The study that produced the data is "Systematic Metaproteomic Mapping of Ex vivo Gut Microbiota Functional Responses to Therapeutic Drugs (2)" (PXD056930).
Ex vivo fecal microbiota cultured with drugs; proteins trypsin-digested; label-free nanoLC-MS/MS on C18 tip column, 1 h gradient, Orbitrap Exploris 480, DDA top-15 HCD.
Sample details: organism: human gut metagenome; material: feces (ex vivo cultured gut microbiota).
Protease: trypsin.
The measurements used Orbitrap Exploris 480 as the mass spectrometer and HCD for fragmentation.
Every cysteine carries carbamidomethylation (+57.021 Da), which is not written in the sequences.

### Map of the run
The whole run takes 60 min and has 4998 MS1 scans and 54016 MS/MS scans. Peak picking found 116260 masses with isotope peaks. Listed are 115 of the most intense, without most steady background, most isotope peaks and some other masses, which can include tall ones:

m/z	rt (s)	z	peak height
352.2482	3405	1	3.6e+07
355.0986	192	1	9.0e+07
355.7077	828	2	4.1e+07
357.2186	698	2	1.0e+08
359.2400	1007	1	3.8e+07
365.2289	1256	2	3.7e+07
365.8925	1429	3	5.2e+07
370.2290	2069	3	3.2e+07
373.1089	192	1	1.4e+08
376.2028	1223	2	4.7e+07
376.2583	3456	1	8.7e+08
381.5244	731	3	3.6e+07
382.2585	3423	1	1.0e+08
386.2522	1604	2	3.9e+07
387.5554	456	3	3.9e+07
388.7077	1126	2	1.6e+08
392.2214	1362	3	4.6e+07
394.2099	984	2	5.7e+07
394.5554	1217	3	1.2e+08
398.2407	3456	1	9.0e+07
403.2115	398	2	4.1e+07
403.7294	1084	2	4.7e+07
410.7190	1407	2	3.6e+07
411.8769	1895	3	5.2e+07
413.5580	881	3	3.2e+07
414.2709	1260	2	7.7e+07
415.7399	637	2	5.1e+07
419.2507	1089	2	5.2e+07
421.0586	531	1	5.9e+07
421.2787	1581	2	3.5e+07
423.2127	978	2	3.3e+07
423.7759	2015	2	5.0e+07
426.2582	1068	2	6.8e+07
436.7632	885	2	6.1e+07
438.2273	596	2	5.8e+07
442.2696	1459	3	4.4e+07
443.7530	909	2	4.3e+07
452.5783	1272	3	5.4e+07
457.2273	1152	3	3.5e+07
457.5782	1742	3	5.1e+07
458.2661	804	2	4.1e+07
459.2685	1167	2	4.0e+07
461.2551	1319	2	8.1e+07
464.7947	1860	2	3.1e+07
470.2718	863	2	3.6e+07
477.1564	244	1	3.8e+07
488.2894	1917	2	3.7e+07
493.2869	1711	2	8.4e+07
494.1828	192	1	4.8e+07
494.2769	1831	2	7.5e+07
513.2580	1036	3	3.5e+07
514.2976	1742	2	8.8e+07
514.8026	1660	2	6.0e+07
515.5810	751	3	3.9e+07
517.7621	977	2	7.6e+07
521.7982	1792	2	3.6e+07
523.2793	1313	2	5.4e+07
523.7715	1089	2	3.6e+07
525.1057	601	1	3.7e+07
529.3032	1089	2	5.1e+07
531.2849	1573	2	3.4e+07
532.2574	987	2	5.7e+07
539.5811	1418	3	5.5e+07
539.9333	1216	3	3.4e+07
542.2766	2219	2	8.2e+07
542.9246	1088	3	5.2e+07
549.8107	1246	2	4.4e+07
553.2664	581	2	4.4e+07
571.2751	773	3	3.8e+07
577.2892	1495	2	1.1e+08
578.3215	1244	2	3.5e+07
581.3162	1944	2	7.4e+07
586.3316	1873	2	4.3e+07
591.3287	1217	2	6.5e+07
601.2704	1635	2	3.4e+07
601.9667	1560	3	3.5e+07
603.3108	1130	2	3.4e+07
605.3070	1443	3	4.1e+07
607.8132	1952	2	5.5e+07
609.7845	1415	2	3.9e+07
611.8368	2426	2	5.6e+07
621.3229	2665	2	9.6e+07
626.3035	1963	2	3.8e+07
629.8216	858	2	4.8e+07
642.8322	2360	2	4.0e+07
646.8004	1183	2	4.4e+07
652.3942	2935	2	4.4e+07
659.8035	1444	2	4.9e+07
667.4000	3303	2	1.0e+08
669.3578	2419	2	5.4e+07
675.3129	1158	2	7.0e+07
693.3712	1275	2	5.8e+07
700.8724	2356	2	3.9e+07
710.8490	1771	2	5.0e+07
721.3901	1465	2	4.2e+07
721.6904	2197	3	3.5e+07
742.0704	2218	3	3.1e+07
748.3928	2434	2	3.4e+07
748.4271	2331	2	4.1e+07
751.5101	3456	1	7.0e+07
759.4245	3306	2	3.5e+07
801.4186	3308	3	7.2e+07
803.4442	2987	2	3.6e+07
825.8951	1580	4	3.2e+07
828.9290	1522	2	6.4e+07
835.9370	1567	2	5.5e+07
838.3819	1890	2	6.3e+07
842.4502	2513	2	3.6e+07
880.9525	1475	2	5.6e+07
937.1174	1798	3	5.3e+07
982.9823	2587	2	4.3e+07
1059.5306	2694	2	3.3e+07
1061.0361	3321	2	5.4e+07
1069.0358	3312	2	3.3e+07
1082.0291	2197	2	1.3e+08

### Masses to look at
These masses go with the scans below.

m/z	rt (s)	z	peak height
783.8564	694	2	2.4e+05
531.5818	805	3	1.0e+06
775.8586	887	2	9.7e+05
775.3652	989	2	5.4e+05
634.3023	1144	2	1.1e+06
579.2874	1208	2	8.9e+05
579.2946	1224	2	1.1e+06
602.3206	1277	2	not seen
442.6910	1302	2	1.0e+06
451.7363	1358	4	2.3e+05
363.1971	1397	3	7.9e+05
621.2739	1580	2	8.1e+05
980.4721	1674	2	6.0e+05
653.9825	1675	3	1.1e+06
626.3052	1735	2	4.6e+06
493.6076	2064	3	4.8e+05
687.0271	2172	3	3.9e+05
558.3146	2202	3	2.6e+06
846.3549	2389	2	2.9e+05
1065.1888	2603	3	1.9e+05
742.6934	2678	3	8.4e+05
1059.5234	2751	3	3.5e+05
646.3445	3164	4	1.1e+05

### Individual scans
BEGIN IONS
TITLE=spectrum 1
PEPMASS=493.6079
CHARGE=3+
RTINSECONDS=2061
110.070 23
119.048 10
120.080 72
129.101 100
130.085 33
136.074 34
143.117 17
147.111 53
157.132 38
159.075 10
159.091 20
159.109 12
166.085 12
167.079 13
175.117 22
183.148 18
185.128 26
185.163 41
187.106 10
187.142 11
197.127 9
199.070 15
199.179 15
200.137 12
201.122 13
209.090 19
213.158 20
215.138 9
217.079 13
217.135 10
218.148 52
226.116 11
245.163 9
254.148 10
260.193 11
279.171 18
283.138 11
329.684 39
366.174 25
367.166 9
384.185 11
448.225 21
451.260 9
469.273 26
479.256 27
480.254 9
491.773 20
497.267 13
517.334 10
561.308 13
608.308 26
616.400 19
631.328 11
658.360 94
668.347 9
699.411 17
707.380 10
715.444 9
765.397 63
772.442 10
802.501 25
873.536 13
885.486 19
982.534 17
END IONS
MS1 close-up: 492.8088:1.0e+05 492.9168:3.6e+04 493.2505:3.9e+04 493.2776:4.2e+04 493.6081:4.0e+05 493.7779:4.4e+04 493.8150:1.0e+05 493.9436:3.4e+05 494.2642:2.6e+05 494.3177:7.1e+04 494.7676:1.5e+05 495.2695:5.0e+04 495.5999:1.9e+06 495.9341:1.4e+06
Interpreted peaks: y1 +K = 147.111, y2 +A = 218.148, y6 = 699.411, y7 +W = 885.486, y8 +P = 982.534, y8^2 = 491.773, b2 +KN(-17.03) = 226.116, b3 +G = 283.138, b4 +T = 384.185, b5 +L = 497.267, b11^2 = 631.328, y1-18 = 129.101, y1-17 = 130.085, y2-18 = 200.137, y2-17 = 201.122, b2-17 = 209.090, b4-18 = 366.174, b5-18 = 479.256, a5 = 469.273, int PWLRPD = 765.397, imm. W = 159.091
Rank 1: KN(-17.03)GTLPWLRPDAK
Assignment confidence: fair

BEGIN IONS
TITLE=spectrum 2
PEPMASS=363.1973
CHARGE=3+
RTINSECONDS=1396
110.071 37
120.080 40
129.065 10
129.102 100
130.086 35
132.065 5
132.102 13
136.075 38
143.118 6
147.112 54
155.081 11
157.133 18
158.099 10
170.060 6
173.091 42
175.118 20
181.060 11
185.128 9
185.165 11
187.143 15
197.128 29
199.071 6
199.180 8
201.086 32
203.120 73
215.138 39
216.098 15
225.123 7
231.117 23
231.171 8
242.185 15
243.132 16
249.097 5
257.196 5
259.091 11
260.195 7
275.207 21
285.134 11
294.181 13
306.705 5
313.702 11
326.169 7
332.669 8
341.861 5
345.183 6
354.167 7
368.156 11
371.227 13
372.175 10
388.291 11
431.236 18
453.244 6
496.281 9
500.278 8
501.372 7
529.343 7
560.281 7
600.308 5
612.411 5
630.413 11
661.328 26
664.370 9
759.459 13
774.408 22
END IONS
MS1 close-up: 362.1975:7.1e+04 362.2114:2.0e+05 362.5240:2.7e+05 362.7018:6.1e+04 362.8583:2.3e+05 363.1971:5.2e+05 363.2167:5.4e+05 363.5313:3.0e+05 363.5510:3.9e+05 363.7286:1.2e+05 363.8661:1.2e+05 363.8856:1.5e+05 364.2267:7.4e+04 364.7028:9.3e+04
Interpreted peaks: y1 +K = 147.112, y2 +F = 294.181, y3 +H = 431.236, y4 +E = 560.281, y5 +T = 661.328, y6 +L = 774.408, b2 +IA = 185.128, y1-18 = 129.102, y1-17 = 130.086, a2 = 157.133, int TEH = 368.156, imm. H = 110.071, imm. F = 120.080
Rank 1: IAELTEHFK
Assignment confidence: firm

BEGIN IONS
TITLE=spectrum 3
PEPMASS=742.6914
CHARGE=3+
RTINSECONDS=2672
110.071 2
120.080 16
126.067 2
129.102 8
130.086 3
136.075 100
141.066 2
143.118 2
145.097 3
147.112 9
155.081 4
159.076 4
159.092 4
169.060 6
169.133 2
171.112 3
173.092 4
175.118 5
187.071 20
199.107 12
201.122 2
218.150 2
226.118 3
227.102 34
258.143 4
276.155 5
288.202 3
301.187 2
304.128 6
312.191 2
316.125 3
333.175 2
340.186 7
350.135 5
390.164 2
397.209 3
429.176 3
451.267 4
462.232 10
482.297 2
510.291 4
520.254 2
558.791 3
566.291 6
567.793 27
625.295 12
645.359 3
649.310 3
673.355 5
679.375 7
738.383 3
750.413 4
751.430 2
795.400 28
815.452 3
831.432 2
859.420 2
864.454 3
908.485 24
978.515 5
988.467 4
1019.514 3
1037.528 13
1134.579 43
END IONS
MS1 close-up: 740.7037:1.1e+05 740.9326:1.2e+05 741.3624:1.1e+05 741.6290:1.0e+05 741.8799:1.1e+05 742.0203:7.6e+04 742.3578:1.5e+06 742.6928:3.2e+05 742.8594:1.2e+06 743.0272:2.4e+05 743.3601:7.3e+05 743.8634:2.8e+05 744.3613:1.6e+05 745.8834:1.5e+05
Interpreted peaks: y1 +R = 175.118, y2 +L = 288.202, y3 +Y = 451.267, y4 +D = 566.291, y5 +I = 679.375, y6 +A = 750.413, y7 +N = 864.454, b2 +AD = 187.071, b2-18 = 169.060, b3-18 = 316.125, a2 = 159.076, imm. H = 110.071, imm. F = 120.080, imm. Y = 136.075
Rank 1: ADFTPHSVFSASNNAIDYLR picked at isotope +1
Assignment confidence: good
Could also be: ADFTPHSVFSASN(+0.98)NAIDYLR, speculative

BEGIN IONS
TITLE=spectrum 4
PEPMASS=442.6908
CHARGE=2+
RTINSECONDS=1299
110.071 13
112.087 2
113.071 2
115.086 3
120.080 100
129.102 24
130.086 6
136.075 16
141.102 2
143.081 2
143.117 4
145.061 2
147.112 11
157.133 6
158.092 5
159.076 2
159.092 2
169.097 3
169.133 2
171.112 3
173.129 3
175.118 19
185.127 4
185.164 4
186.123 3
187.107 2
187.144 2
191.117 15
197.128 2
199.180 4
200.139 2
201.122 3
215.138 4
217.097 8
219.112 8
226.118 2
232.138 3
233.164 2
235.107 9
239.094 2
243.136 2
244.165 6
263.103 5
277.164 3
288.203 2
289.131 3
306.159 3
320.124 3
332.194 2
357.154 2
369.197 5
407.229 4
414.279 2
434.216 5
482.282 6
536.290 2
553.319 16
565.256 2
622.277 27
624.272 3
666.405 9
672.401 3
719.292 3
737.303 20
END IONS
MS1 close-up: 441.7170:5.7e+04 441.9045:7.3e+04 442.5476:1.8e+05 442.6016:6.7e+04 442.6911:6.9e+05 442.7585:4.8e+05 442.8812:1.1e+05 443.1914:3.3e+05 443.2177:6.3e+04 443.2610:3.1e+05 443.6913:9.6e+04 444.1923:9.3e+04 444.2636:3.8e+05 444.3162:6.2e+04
Interpreted peaks: y1 +R = 175.118, y2 +M = 306.159, y3 +Q = 434.216, y4 +M = 565.256, y5 +G = 622.277, y6 +D = 737.303, b2 +FD = 263.103, b3 +G = 320.124, y1-17 = 158.092, y2-17 = 289.131, y6-18 = 719.292, a2 = 235.107, imm. R-17 = 112.087, imm. F = 120.080
Rank 1: FDGMQMR
Assignment confidence: good

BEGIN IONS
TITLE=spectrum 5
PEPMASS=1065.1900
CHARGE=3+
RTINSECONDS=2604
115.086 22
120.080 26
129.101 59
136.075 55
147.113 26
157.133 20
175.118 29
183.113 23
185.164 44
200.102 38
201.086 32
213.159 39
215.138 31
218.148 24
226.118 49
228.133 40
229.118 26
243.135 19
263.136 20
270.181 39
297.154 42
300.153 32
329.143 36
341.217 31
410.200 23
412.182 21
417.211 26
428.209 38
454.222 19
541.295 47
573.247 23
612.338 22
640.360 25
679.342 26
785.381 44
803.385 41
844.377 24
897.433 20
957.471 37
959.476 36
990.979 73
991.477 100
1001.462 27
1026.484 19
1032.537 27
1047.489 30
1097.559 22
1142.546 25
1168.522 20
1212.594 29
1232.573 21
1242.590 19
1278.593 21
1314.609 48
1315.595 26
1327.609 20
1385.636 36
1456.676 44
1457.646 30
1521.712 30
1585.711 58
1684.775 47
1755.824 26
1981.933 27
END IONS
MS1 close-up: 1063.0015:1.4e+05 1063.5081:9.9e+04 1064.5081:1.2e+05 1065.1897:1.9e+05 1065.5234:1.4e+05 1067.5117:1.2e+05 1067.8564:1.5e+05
Interpreted peaks: y1 +K = 147.113, y2 +A = 218.148, y7 = 844.377, y8 +L = 957.471, y10 +NA = 1142.546, y12 +GD = 1314.609, y13 +A = 1385.636, y14 +A = 1456.676, y15 +E = 1585.711, y16 +V = 1684.775, y17 +A = 1755.824, y19^2 +PQ = 990.979, b2 +LV = 213.159, b3 +G = 270.181, b4 +A = 341.217, b6 +AE = 541.295, b7 +V = 640.360, b12 = 1097.559, b13 +D = 1212.594, y1-18 = 129.101, y6-18 = 679.342, y15-64 = 1521.712, y24-18^2 = 1232.573, a2 = 185.164, int GAA = 200.102, int VGA = 228.133, int PQA = 297.154, int AEV = 300.153, int GAAE = 329.143, int DPQA = 412.182, int QAVE = 428.209, y19^2+i = 991.477
Rank 1: LVGAAEVAGTDIDPQAVEAAGDNALM(+15.99)NHVEAK picked at isotope +1
Assignment confidence: good

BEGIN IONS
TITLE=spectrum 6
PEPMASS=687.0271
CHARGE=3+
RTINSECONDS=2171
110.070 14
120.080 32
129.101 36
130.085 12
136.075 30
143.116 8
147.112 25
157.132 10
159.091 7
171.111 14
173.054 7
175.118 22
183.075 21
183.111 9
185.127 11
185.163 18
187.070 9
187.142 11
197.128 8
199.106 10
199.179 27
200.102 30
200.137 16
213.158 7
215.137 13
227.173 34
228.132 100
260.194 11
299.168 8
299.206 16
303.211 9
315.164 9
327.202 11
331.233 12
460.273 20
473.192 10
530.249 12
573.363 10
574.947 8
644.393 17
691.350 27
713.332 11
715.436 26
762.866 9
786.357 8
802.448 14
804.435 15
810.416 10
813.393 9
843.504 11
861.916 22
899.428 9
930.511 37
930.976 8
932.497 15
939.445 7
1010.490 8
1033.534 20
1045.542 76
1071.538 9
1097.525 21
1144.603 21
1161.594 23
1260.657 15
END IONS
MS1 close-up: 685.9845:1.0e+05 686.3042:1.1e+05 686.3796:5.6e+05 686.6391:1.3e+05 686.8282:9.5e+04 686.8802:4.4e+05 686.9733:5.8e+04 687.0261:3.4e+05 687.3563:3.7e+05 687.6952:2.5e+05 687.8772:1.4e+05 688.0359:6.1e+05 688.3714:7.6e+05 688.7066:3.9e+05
Interpreted peaks: y1 +R = 175.118, y2 +K = 303.211, y6 = 691.350, y7 +I = 804.435, y8 +Q = 932.497, y9 +T = 1033.534, y10 +Q = 1161.594, y11 +V = 1260.657, b2 +AQ = 200.102, b2-17 = 183.075
Rank 1: AQGELTAQVQTQIGAMEKR
Assignment confidence: firm

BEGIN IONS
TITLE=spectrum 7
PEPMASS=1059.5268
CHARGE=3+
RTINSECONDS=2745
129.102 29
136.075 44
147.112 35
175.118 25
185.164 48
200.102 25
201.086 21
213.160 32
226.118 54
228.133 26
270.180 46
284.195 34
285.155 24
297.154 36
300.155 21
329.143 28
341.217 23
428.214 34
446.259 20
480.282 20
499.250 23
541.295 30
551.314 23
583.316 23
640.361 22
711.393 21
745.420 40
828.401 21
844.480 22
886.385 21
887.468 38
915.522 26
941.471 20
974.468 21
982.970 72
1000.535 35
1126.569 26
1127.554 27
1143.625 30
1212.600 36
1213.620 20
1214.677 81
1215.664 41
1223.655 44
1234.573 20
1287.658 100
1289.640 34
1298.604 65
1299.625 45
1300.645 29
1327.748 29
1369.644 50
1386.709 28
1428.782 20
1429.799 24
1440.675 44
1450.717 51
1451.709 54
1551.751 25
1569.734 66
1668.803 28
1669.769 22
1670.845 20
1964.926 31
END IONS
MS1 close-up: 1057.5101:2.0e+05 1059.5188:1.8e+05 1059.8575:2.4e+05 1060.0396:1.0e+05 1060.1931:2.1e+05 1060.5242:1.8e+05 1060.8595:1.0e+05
Interpreted peaks: y1 +K = 147.112, y4 +VEA = 446.259, y5 +H = 583.316, y7 +MN = 828.401, y8 +L = 941.471, y10 +NA = 1126.569, y12 +GD = 1298.604, y13 +A = 1369.644, y14 +A = 1440.675, y15 +E = 1569.734, y16 +V = 1668.803, y19 +PQA = 1964.926, y19^2 = 982.970, b2 +LV = 213.160, b3 +G = 270.180, b4 +A = 341.217, b6 +AE = 541.295, b7 +V = 640.361, b8 +A = 711.393, b13 = 1212.600, y1-18 = 129.102, y19-17^2 = 974.468, a2 = 185.164, int GAA = 200.102, int VGA = 228.133, int PQA = 297.154, int AEV = 300.155, int GAAE = 329.143, int QAVE = 428.214
Rank 1: LVGAAEVAGTDIDPQAVEAAGDNALMNHVEAK
Assignment confidence: firm
Looks chimeric with: SGETEDATIADLAVGTAAGQIK, 2+, precursor 1059.54. Ions: y8 = 745.420, y9 = 844.480, y10 = 915.522, y12 = 1143.625, y14 = 1327.748

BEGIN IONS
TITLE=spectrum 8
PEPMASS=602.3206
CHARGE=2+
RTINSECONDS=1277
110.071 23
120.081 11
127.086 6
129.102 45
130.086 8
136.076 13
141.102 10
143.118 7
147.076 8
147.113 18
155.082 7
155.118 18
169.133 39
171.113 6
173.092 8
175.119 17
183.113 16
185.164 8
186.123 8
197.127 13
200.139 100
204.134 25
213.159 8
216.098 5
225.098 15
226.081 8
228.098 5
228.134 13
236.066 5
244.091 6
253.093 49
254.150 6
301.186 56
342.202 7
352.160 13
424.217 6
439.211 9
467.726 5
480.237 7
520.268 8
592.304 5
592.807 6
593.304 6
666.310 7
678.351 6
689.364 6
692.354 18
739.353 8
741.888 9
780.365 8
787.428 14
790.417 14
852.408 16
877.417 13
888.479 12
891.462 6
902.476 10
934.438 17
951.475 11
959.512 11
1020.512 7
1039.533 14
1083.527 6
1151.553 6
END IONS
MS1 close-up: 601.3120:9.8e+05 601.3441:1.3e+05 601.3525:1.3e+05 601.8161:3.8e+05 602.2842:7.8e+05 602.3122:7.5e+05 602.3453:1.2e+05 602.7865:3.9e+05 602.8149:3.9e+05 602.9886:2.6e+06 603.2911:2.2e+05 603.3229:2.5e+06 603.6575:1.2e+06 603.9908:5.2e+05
Interpreted peaks: y1 +R = 175.119, y5^2 = 301.186, y7 +GE = 787.428, y8 +T = 888.479, y9 +A = 959.512, b2-18 = 225.098, b2-17 = 226.081, parent-18^2 = 592.304, parent-18^2+i = 592.807, parent-18^2+2i = 593.304
Rank 1: QNATGEIEIAR picked at isotope +2
Assignment confidence: good

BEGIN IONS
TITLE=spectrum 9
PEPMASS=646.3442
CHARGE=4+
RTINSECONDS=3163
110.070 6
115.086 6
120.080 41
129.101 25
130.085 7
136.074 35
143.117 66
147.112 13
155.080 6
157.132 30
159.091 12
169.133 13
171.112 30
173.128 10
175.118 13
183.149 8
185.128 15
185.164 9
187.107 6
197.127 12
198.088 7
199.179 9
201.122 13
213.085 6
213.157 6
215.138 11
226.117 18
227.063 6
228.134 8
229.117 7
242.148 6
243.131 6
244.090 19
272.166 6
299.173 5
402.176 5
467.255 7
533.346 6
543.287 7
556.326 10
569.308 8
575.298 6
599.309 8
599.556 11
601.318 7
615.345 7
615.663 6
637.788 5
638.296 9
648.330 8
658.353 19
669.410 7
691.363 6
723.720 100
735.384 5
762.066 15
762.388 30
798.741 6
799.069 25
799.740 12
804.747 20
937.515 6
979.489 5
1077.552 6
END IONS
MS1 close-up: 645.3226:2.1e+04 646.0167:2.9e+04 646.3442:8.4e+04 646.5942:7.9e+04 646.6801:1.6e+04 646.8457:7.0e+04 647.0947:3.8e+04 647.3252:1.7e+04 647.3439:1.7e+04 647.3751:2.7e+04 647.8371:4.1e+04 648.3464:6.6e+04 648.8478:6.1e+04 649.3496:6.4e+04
Interpreted peaks: y1 +R = 175.118, y2 +P = 272.166, y5 +GAR = 556.326, y6 +I = 669.410, y10^2 = 533.346, y13^2 +DCE = 735.384, y16^3 +AFR = 615.345, y17^3 +E = 658.353, y18^3 +V = 691.363, y19^3 +P = 723.720, y20^3 +D = 762.066, y21^3 +Q = 804.747, b2 +AV = 171.112, b3 +Q = 299.173, a2 = 143.117, int AL-28 = 157.132, int PV-28 = 169.133, int AL = 185.128, int PV = 197.127, int VE-28 = 201.122, int DP = 213.085, int VQ = 228.134, int VE = 229.117, int IGA = 242.148, int QD = 244.090, imm. F = 120.080
Rank 1: AVQDPVEAFRDCEVALLIGARPR
Assignment confidence: firm

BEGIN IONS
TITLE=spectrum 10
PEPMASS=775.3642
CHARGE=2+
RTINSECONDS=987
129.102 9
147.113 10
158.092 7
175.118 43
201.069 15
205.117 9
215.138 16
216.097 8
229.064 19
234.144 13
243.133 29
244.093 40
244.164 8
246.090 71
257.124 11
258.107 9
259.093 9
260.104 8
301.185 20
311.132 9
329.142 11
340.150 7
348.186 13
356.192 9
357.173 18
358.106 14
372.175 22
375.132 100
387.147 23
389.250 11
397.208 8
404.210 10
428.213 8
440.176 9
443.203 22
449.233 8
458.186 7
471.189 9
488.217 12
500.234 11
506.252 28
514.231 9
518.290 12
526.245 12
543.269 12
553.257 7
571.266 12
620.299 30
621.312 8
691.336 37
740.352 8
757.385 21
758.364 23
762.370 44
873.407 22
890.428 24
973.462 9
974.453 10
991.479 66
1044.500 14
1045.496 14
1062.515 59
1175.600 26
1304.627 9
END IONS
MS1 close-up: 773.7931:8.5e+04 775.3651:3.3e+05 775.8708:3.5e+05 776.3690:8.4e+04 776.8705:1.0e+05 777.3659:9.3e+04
Interpreted peaks: y1 +K = 147.113, y2 +S = 234.144, y3 +N = 348.186, y4 +T = 449.233, y5 +G = 506.252, y6 +N = 620.299, y7 +A = 691.336, y8 +A = 762.370, y9 +Q = 890.428, y10 +T = 991.479, y11 +A = 1062.515, y12 +L = 1175.600, y13 +E = 1304.627, b2 +MN = 246.090, b3 +E = 375.132, b4 +L = 488.217, y1-18 = 129.102, y9-17 = 873.407, y10-18 = 973.462, y10-17 = 974.453, y11-18 = 1044.500, y11-17 = 1045.496, b2-17 = 229.064, b3-17 = 358.106, b4-17 = 471.189, int EL-28 = 215.138, int TN = 216.097, int EL = 243.133, int NE = 244.093, int AAN = 257.124, int NEL = 357.173, int NELA = 428.213
Rank 1: MNELATQAANGTNSK
Assignment confidence: firm

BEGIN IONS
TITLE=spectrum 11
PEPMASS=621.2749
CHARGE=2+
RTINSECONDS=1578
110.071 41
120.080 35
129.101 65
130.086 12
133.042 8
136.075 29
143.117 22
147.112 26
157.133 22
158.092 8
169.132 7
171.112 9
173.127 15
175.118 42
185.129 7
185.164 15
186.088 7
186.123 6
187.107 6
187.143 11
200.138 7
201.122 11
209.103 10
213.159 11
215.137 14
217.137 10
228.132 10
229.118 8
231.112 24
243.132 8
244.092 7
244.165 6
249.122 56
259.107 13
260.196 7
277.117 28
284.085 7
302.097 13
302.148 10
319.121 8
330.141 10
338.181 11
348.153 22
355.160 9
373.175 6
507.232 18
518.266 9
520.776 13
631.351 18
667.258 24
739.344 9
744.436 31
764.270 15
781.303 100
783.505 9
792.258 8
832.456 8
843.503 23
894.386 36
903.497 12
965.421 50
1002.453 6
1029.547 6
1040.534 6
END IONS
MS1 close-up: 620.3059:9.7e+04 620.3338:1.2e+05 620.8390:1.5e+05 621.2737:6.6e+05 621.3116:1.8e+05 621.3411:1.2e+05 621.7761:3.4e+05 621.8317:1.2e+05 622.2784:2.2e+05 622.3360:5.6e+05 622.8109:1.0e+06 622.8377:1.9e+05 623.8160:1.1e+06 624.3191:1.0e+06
Interpreted peaks: y1 +R = 175.118, y4 +SNM = 507.232, y5 +C = 667.258, y6 +N = 781.303, y7 +I = 894.386, y8 +A = 965.421, b2 +EF = 277.117, b3 +A = 348.153, y1-17 = 158.092, y6-17 = 764.270, b2-18 = 259.107, b3-18 = 330.141, a2 = 249.122, int AI-28 = 157.133, int AI = 185.129, int IN-28 = 200.138, int IN = 228.132, imm. F = 120.080, imm. C(cam) = 133.042
Rank 1: EFAINCSNMR
Assignment confidence: firm

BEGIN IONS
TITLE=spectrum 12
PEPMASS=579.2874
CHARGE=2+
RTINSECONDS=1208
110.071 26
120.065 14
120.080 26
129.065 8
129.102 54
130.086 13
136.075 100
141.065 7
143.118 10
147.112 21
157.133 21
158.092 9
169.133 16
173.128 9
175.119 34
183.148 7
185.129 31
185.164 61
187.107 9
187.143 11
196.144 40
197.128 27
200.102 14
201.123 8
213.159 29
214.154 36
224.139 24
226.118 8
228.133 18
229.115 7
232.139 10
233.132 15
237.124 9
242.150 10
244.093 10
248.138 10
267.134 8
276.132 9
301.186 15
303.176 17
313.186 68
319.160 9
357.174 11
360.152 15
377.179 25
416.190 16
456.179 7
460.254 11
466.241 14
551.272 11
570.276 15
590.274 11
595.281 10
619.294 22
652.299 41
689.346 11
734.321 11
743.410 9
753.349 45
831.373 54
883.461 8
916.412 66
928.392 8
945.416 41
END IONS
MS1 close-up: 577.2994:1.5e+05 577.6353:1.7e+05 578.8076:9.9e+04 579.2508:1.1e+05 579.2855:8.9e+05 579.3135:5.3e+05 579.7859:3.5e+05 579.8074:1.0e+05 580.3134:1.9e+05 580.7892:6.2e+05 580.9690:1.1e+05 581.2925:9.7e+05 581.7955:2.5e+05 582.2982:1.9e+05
Interpreted peaks: y1 +R = 175.119, y2 +G = 232.139, y5 +NCL = 619.294, y6 +D = 734.321, y7 +P = 831.373, y7^2 = 416.190, y8 +N = 945.416, b2 +VI = 213.159, y1-17 = 158.092, y8-17 = 928.392, a2 = 185.164, parent-18^2 = 570.276
Rank 1: VINPDNCLGR
Assignment confidence: firm

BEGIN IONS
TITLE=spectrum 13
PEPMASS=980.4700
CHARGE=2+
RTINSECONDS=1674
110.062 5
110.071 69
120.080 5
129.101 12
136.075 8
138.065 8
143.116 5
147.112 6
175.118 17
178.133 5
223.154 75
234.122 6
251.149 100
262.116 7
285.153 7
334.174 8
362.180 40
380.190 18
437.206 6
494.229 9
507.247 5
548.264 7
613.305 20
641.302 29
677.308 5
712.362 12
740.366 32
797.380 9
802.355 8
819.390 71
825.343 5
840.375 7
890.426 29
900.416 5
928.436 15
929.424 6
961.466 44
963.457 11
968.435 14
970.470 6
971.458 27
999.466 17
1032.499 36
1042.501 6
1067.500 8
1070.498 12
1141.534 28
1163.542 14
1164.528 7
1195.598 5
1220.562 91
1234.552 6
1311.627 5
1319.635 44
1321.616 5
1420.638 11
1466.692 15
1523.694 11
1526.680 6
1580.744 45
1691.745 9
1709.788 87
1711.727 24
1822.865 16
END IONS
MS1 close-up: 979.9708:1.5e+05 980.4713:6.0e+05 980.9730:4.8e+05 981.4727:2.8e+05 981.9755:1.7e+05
Interpreted peaks: y1 +R = 175.118, y5 = 507.247, y9 = 819.390, y10 +A = 890.426, y11 +A = 961.466, y12 +A = 1032.499, y13 +M = 1163.542, y14 +G = 1220.562, y15 +V = 1319.635, y16 +F = 1466.692, y17 +G = 1523.694, y18 +G = 1580.744, y19 +E = 1709.788, y20 +L = 1822.865, b2 +HL = 251.149, b3 +E = 380.190, b4 +G = 437.206, b5 +G = 494.229, b6 +F = 641.302, b7 +V = 740.366, b8 +G = 797.380, b9 +M = 928.436, b10 +A = 999.466, b11 +A = 1070.498, b12 +A = 1141.534, y9-17 = 802.355, y19-18 = 1691.745, b3-18 = 362.180, a2 = 223.154, a6 = 613.305, a11 = 1042.501, parent-18^2 = 971.458, int GGF = 262.116, imm. H = 110.071, imm. F = 120.080
Rank 1: HLEGGFVGMAAAPSGASTGSR
Assignment confidence: firm

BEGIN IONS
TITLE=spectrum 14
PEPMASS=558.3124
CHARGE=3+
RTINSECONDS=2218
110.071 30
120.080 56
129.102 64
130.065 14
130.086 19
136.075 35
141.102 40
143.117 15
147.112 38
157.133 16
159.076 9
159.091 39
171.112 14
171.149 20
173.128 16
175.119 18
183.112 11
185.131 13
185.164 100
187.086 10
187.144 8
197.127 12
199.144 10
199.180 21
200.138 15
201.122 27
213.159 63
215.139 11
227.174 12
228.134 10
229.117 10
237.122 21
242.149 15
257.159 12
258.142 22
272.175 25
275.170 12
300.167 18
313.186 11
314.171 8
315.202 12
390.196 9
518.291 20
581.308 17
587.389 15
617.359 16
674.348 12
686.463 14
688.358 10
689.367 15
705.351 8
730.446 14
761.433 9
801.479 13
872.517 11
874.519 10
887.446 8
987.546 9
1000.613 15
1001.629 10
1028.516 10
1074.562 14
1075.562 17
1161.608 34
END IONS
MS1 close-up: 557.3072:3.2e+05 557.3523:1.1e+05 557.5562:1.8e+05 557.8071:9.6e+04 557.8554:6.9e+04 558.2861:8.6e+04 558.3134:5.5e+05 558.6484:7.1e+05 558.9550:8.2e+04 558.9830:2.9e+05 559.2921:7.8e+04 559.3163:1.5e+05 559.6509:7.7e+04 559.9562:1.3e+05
Interpreted peaks: y1 +K = 147.112, y2 +Q = 275.170, y3 +D = 390.196, y4 +K = 518.291, y5 +V = 617.359, y6 +L = 730.446, y7 +A = 801.479, y8 +A = 872.517, y9 +D = 987.546, y11 +SS = 1161.608, y11^2 = 581.308, y12^2 +W = 674.348, b2 +LV = 213.159, y1-18 = 129.102, y1-17 = 130.086, y2-18 = 257.159, y2-17 = 258.142, y3-17^2 = 187.086, a2 = 185.164, imm. W = 159.091
Rank 1: LVLWSSDAALVKDQK
Assignment confidence: firm

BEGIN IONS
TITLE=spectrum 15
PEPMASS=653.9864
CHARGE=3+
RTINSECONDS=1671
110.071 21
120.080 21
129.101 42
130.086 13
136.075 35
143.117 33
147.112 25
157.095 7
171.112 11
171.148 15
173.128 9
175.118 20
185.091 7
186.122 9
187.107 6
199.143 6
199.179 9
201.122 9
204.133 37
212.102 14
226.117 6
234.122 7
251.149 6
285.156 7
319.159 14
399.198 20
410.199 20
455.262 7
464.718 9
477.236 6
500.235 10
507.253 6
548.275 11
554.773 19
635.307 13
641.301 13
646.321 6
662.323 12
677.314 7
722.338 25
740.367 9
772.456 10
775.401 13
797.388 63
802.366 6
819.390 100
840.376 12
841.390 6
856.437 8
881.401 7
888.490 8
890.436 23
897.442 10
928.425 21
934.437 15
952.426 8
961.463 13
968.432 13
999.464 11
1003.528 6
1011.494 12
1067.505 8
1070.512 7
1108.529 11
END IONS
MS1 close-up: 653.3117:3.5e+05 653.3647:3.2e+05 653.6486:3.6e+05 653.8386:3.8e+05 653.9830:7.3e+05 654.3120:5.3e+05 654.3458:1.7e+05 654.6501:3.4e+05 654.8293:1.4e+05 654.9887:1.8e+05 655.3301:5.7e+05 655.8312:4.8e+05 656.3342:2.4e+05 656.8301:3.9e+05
The same neutral mass as scan 13, in a different charge state and at about the same time. Shared peaks include that scan's b8, b9, b10, b11, y1, y5, y9 and y11.
Interpreted peaks: y1 +R = 175.118, y5 = 507.253, y7 +GA = 635.307, y8 +S = 722.338, y9 +P = 819.390, y9^2 = 410.199, y11 +AA = 961.463, b2 +HL = 251.149, b6 = 641.301, b7 +V = 740.367, b8 +G = 797.388, b8^2 = 399.198, b9 +M = 928.425, b9^2 = 464.718, b10 +A = 999.464, b10^2 = 500.235, b11 +A = 1070.512, y9-17 = 802.366, int VG-28 = 129.101, int VG = 157.095, int PS = 185.091, imm. H = 110.071, imm. F = 120.080
Rank 1: HLEGGFVGMAAAPSGASTGSR
Assignment confidence: firm

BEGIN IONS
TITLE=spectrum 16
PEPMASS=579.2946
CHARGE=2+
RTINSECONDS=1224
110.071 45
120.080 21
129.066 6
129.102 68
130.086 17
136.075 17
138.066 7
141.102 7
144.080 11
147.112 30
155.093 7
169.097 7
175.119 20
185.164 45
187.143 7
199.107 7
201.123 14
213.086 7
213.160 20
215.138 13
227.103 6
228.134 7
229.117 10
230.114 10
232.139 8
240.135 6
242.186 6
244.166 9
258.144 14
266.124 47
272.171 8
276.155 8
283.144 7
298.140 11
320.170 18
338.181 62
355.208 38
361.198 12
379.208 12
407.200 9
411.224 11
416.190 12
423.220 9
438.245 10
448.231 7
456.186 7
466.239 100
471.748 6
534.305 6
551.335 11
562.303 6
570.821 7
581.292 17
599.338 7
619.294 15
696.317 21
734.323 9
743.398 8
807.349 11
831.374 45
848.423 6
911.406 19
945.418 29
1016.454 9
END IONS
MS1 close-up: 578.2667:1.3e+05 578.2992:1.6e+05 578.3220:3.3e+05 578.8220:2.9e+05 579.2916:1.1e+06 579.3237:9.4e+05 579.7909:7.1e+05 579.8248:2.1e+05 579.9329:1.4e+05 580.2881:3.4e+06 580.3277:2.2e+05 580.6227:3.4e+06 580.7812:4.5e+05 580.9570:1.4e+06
Same precursor as scan 12 and at about the same time. The peaks in common include that scan's b2, y1, y2, y5, y6, y7, y7^2 and y8.
Interpreted peaks: y1 +R = 175.119, y2 +G = 232.139, y5 +NCL = 619.294, y6 +D = 734.323, y7 +P = 831.374, y7^2 = 416.190, y8 +N = 945.418, b2 +VI = 213.160, a2 = 185.164
Rank 1: VINPDNCLGR
Assignment confidence: good
Looks chimeric with: LKDLETQSQDGTFEK, 3+, precursor 580.29. Ions: y1 = 147.112, b2 = 242.186, y2 = 276.155, y3 = 423.220, y5 = 581.292, b5 = 599.338, y6 = 696.317, y8 = 911.406

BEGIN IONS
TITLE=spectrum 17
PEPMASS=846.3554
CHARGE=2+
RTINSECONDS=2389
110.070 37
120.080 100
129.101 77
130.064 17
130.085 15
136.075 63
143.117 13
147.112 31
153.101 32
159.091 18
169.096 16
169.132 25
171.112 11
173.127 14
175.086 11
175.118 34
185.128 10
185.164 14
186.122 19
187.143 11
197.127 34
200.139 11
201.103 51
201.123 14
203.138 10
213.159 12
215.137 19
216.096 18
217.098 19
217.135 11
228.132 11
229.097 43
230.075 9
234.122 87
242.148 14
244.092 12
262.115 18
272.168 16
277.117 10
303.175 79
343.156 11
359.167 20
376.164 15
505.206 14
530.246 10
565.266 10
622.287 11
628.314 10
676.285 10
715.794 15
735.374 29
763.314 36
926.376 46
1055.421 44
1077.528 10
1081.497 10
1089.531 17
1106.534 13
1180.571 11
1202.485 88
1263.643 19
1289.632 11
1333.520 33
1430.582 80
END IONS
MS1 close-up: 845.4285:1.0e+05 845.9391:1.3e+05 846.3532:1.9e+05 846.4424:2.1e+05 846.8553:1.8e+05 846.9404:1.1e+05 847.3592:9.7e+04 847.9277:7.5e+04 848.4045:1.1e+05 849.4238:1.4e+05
Interpreted peaks: y1 +R = 175.118, y2 +Q = 303.175, y5 +EED = 676.285, y6 +S = 763.314, y7 +Y = 926.376, y8 +E = 1055.421, y9 +F = 1202.485, y10 +M = 1333.520, y11 +P = 1430.582, y11^2 = 715.794, b2 +NF = 262.115, b3 +P = 359.167, a2 = 234.122, int PM-28 = 201.103, int DQ-28 = 216.096, int PM = 229.097, int DQ = 244.092, int FE = 277.117, int FPM = 376.164, int PMFE = 505.206, imm. F = 120.080, imm. Y = 136.075
Rank 1: NFPMFEYSEEDQR
Assignment confidence: firm

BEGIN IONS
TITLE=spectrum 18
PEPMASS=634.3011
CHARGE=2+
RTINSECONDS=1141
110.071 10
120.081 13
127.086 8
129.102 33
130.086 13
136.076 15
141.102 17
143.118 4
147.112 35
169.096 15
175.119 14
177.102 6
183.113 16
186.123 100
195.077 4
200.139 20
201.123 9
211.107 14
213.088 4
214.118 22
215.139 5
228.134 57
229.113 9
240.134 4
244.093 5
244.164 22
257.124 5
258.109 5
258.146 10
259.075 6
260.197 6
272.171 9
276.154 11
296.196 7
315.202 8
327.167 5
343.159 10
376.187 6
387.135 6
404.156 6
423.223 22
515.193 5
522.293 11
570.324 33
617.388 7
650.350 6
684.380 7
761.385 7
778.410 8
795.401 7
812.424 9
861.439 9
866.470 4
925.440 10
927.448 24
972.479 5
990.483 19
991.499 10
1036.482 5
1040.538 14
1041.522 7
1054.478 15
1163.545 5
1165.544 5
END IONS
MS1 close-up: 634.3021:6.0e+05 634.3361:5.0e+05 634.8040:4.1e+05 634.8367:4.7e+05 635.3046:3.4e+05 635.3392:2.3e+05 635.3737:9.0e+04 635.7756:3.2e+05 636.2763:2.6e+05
Interpreted peaks: y1 +K = 147.112, y2 +E = 276.154, y3 +F = 423.223, y4 +V = 522.293, y5 +Q = 650.350, y6 +Q = 778.410, y7 +M(+15.99) = 925.440, y8 +E = 1054.478, b2 +NV = 214.118, b3 +E = 343.159, y1-18 = 129.102, y1-17 = 130.086, y2-18 = 258.146, y6-17 = 761.385, y7-64 = 861.439, y8-64 = 990.483, y8-18 = 1036.482, a2 = 186.123, int VFE = 376.187, int M(+15.99)QQ = 404.156, imm. F = 120.081
Rank 1: NVEM(+15.99)QQVFEK
Assignment confidence: firm
Looks chimeric with: LNIDQNPGTAPK, 2+, precursor 634.34. Ions: b2 = 228.134, y2 = 244.164, y3 = 315.202, y6 = 570.324, b7 = 795.401, y8 = 812.424, y9 = 927.448, y10 = 1040.538

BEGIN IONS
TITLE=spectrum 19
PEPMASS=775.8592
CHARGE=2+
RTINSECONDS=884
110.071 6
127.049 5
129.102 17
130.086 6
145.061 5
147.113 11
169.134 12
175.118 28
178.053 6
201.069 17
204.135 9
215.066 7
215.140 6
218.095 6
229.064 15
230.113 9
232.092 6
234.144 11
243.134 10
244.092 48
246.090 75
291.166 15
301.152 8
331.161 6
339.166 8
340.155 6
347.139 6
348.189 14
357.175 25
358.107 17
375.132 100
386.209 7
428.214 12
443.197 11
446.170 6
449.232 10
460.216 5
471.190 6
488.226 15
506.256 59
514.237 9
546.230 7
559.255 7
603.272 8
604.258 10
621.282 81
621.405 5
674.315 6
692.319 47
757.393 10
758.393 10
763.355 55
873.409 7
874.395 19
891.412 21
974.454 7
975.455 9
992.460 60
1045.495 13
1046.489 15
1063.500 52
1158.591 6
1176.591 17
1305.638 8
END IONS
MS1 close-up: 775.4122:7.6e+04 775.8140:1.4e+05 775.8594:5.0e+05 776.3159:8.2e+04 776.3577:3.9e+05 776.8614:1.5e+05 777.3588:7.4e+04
Against scan 10, this peptide measures about 0.99 Da heavier. Recurring here: that scan's b2, b3, b4, y1, y2, y3, y4 and y5. Shifted by that mass: that scan's y6 to 621.282, y7 to 692.319, y8 to 763.355, y9 to 891.412, y10 to 992.460.
Interpreted peaks: y1 +K = 147.113, y2 +S = 234.144, y3 +N = 348.189, y4 +T = 449.232, y5 +G = 506.256, y6 +N(+0.98) = 621.282, y7 +A = 692.319, y8 +A = 763.355, y9 +Q = 891.412, y10 +T = 992.460, y11 +A = 1063.500, y12 +L = 1176.591, y13 +E = 1305.638, b2 +MN = 246.090, b3 +E = 375.132, b4 +L = 488.226, b5 +A = 559.255, y1-18 = 129.102, y1-17 = 130.086, y3-17 = 331.161, y6-18 = 603.272, y6-17 = 604.258, y7-18 = 674.315, y9-18 = 873.409, y9-17 = 874.395, y10-18 = 974.454, y11-18 = 1045.495, y11-17 = 1046.489, y12-18 = 1158.591, b2-17 = 229.064, b3-17 = 358.107, b4-17 = 471.190, a2 = 218.095, a3 = 347.139, int EL-28 = 215.140, int TQ = 230.113, int EL = 243.134, int NE = 244.092, int ATQ = 301.152, int NEL-18 = 339.166, int NEL = 357.175, int NELA = 428.214
Rank 1: MNELATQAAN(+0.98)GTNSK
Assignment confidence: firm

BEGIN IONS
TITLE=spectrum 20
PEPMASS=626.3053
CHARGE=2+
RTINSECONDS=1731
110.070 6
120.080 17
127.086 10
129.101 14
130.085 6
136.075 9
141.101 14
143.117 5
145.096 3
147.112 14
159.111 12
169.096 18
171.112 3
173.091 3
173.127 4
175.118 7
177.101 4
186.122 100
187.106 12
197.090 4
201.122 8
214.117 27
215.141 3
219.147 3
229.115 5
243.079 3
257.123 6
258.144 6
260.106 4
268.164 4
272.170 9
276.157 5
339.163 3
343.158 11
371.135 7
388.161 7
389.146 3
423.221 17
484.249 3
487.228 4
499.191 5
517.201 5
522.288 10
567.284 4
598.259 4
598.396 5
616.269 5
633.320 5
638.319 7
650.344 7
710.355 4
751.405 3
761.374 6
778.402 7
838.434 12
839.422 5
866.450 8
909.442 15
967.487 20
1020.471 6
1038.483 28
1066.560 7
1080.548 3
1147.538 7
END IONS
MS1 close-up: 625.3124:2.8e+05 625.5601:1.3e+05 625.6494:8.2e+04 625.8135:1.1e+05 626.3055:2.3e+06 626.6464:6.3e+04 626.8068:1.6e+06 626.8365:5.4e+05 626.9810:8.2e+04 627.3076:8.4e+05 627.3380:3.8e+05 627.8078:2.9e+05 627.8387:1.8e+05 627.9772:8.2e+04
Compared with scan 18, this peptide measures about 15.99 Da lighter. Recurring here: that scan's b2, b3, y1, y2, y3, y4, y5 and y6. Moved by the same mass: scan 18's y7 to 909.442, y8 to 1038.483.
Interpreted peaks: y1 +K = 147.112, y2 +E = 276.157, y3 +F = 423.221, y4 +V = 522.288, y5 +Q = 650.344, y6 +Q = 778.402, y7 +M = 909.442, y8 +E = 1038.483, b2 +NV = 214.117, b3 +E = 343.158, y1-18 = 129.101, y1-17 = 130.085, y2-18 = 258.144, y5-17 = 633.320, y6-17 = 761.374, y8-18 = 1020.471, b2-17 = 197.090, a2 = 186.122, int VE-28 = 201.122, int VE = 229.115, int QQ = 257.123, int MQ = 260.106, int EMQ-18 = 371.135, int MQQ = 388.161, int EMQ = 389.146, int MQQV = 487.228, int EMQQ = 517.201, imm. F = 120.080
Rank 1: NVEMQQVFEK
Assignment confidence: firm

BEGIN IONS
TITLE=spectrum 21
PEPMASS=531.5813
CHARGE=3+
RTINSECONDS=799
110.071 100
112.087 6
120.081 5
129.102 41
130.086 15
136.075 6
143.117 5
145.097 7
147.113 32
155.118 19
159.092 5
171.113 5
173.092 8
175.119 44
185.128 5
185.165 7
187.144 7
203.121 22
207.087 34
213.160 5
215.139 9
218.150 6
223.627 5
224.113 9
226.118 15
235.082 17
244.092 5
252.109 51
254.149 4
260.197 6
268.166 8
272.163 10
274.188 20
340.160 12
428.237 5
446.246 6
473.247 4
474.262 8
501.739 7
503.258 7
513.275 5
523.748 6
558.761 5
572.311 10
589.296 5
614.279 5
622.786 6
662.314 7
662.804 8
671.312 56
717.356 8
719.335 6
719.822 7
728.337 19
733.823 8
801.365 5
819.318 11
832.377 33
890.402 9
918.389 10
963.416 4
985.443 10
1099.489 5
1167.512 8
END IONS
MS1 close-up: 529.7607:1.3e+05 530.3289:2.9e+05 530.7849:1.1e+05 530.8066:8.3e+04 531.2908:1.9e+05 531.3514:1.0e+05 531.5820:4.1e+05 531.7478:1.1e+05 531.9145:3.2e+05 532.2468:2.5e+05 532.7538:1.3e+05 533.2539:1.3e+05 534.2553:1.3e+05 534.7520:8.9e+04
Interpreted peaks: y1 +R = 175.119, y3 +RD = 446.246, y3^2 = 223.627, y8^2 = 501.739, y9^2 +N = 558.761, y10^2 +Q = 622.786, y11^2 +P = 671.312, y12^2 +N = 728.337, b2 +HN = 252.109, y3-18 = 428.237, y6-17 = 801.365, y8-17 = 985.443, y9-17 = 1099.489, y10-17^2 = 614.279, y11-18^2 = 662.314, y11-17^2 = 662.804, y12-18^2 = 719.335, y12-17^2 = 719.822, b2-17 = 235.082, a2 = 224.113, int PQ = 226.118, int NPQ = 340.160, imm. H = 110.071, imm. R-17 = 112.087, imm. W = 159.092
Rank 1: HNPQNPSWADRDR
Assignment confidence: firm

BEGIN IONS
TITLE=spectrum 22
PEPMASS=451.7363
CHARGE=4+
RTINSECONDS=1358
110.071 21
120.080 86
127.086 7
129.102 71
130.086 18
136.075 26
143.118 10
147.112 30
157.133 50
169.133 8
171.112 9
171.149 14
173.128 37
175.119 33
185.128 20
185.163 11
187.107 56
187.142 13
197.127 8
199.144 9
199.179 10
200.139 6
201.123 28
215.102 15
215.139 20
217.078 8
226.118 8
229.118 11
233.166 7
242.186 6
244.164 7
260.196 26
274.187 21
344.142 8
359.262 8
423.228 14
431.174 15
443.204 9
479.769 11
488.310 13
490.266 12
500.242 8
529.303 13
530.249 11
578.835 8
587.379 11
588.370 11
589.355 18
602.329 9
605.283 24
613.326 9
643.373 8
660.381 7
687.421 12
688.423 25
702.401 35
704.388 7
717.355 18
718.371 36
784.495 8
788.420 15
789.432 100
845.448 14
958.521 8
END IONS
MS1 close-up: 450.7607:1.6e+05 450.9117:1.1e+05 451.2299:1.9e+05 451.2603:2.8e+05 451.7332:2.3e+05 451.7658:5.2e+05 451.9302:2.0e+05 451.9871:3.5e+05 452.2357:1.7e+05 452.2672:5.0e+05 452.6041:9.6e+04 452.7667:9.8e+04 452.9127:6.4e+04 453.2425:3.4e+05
Interpreted peaks: y1 +R = 175.119, y5 = 602.329, y6 +D = 717.355, y7 +K = 845.448, y7^2 = 423.228, y8^2 +I = 479.769, y9^2 +V = 529.303, y10^2 +V = 578.835, imm. F = 120.080
Rank 1: FDENAAVVIKDDKSPR
Assignment confidence: good

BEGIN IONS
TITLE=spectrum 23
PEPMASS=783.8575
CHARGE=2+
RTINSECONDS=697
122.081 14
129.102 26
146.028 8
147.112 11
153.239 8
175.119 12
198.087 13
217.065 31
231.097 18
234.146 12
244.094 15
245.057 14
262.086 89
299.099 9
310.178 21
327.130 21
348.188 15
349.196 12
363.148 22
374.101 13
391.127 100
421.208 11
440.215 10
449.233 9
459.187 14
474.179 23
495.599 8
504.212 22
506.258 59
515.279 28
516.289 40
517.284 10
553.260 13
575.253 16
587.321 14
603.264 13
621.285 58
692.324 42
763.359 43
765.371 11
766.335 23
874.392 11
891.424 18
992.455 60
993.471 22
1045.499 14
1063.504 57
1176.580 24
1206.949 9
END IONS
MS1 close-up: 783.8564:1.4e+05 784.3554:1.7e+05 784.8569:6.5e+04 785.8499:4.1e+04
Compared with scan 19, the neutral mass is about 16.00 Da heavier. Recurring here: that scan's y5, y6, y7, y8, y9, y10, y11 and y12. Shifted by that mass: scan 19's b2 to 262.086, b3 to 391.127, b4 to 504.212, b5 to 575.253.
Interpreted peaks: y1 +K = 147.112, y2 +S = 234.146, y3 +N = 348.188, y4 +T = 449.233, y5 +G = 506.258, y6 +N(+0.98) = 621.285, y7 +A = 692.324, y8 +A = 763.359, y9 +Q = 891.424, y10 +T = 992.455, y11 +A = 1063.504, y12 +L = 1176.580, b2 +M(+15.99)N = 262.086, b3 +E = 391.127, b4 +L = 504.212, b5 +A = 575.253, y1-18 = 129.102, y6-18 = 603.264, y9-17 = 874.392, y11-18 = 1045.499, b2-64 = 198.087, b2-17 = 245.057, b3-64 = 327.130, b3-17 = 374.101, b4-64 = 440.215, int NE = 244.094
Rank 1: M(+15.99)NELATQAAN(+0.98)GTNSK
Assignment confidence: firm

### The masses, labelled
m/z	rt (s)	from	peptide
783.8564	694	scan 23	M(+15.99)NELATQAAN(+0.98)GTNSK
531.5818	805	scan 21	HNPQNPSWADRDR
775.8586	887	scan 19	MNELATQAAN(+0.98)GTNSK
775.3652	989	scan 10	MNELATQAANGTNSK
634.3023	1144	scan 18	NVEM(+15.99)QQVFEK
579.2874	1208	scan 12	VINPDNCLGR
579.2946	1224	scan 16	VINPDNCLGR
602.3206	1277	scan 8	QNATGEIEIAR picked at isotope +2
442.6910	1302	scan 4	FDGMQMR
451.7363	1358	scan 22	FDENAAVVIKDDKSPR
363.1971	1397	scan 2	IAELTEHFK
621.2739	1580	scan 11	EFAINCSNMR
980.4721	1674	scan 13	HLEGGFVGMAAAPSGASTGSR
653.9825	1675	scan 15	HLEGGFVGMAAAPSGASTGSR
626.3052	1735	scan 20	NVEMQQVFEK
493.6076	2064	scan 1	KN(-17.03)GTLPWLRPDAK (uncertain)
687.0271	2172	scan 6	AQGELTAQVQTQIGAMEKR
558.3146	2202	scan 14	LVLWSSDAALVKDQK
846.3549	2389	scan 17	NFPMFEYSEEDQR
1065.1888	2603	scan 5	LVGAAEVAGTDIDPQAVEAAGDNALM(+15.99)NHVEAK picked at isotope +1
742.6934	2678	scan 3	ADFTPHSVFSASNNAIDYLR picked at isotope +1
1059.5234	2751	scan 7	LVGAAEVAGTDIDPQAVEAAGDNALMNHVEAK
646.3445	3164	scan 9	AVQDPVEAFRDCEVALLIGARPR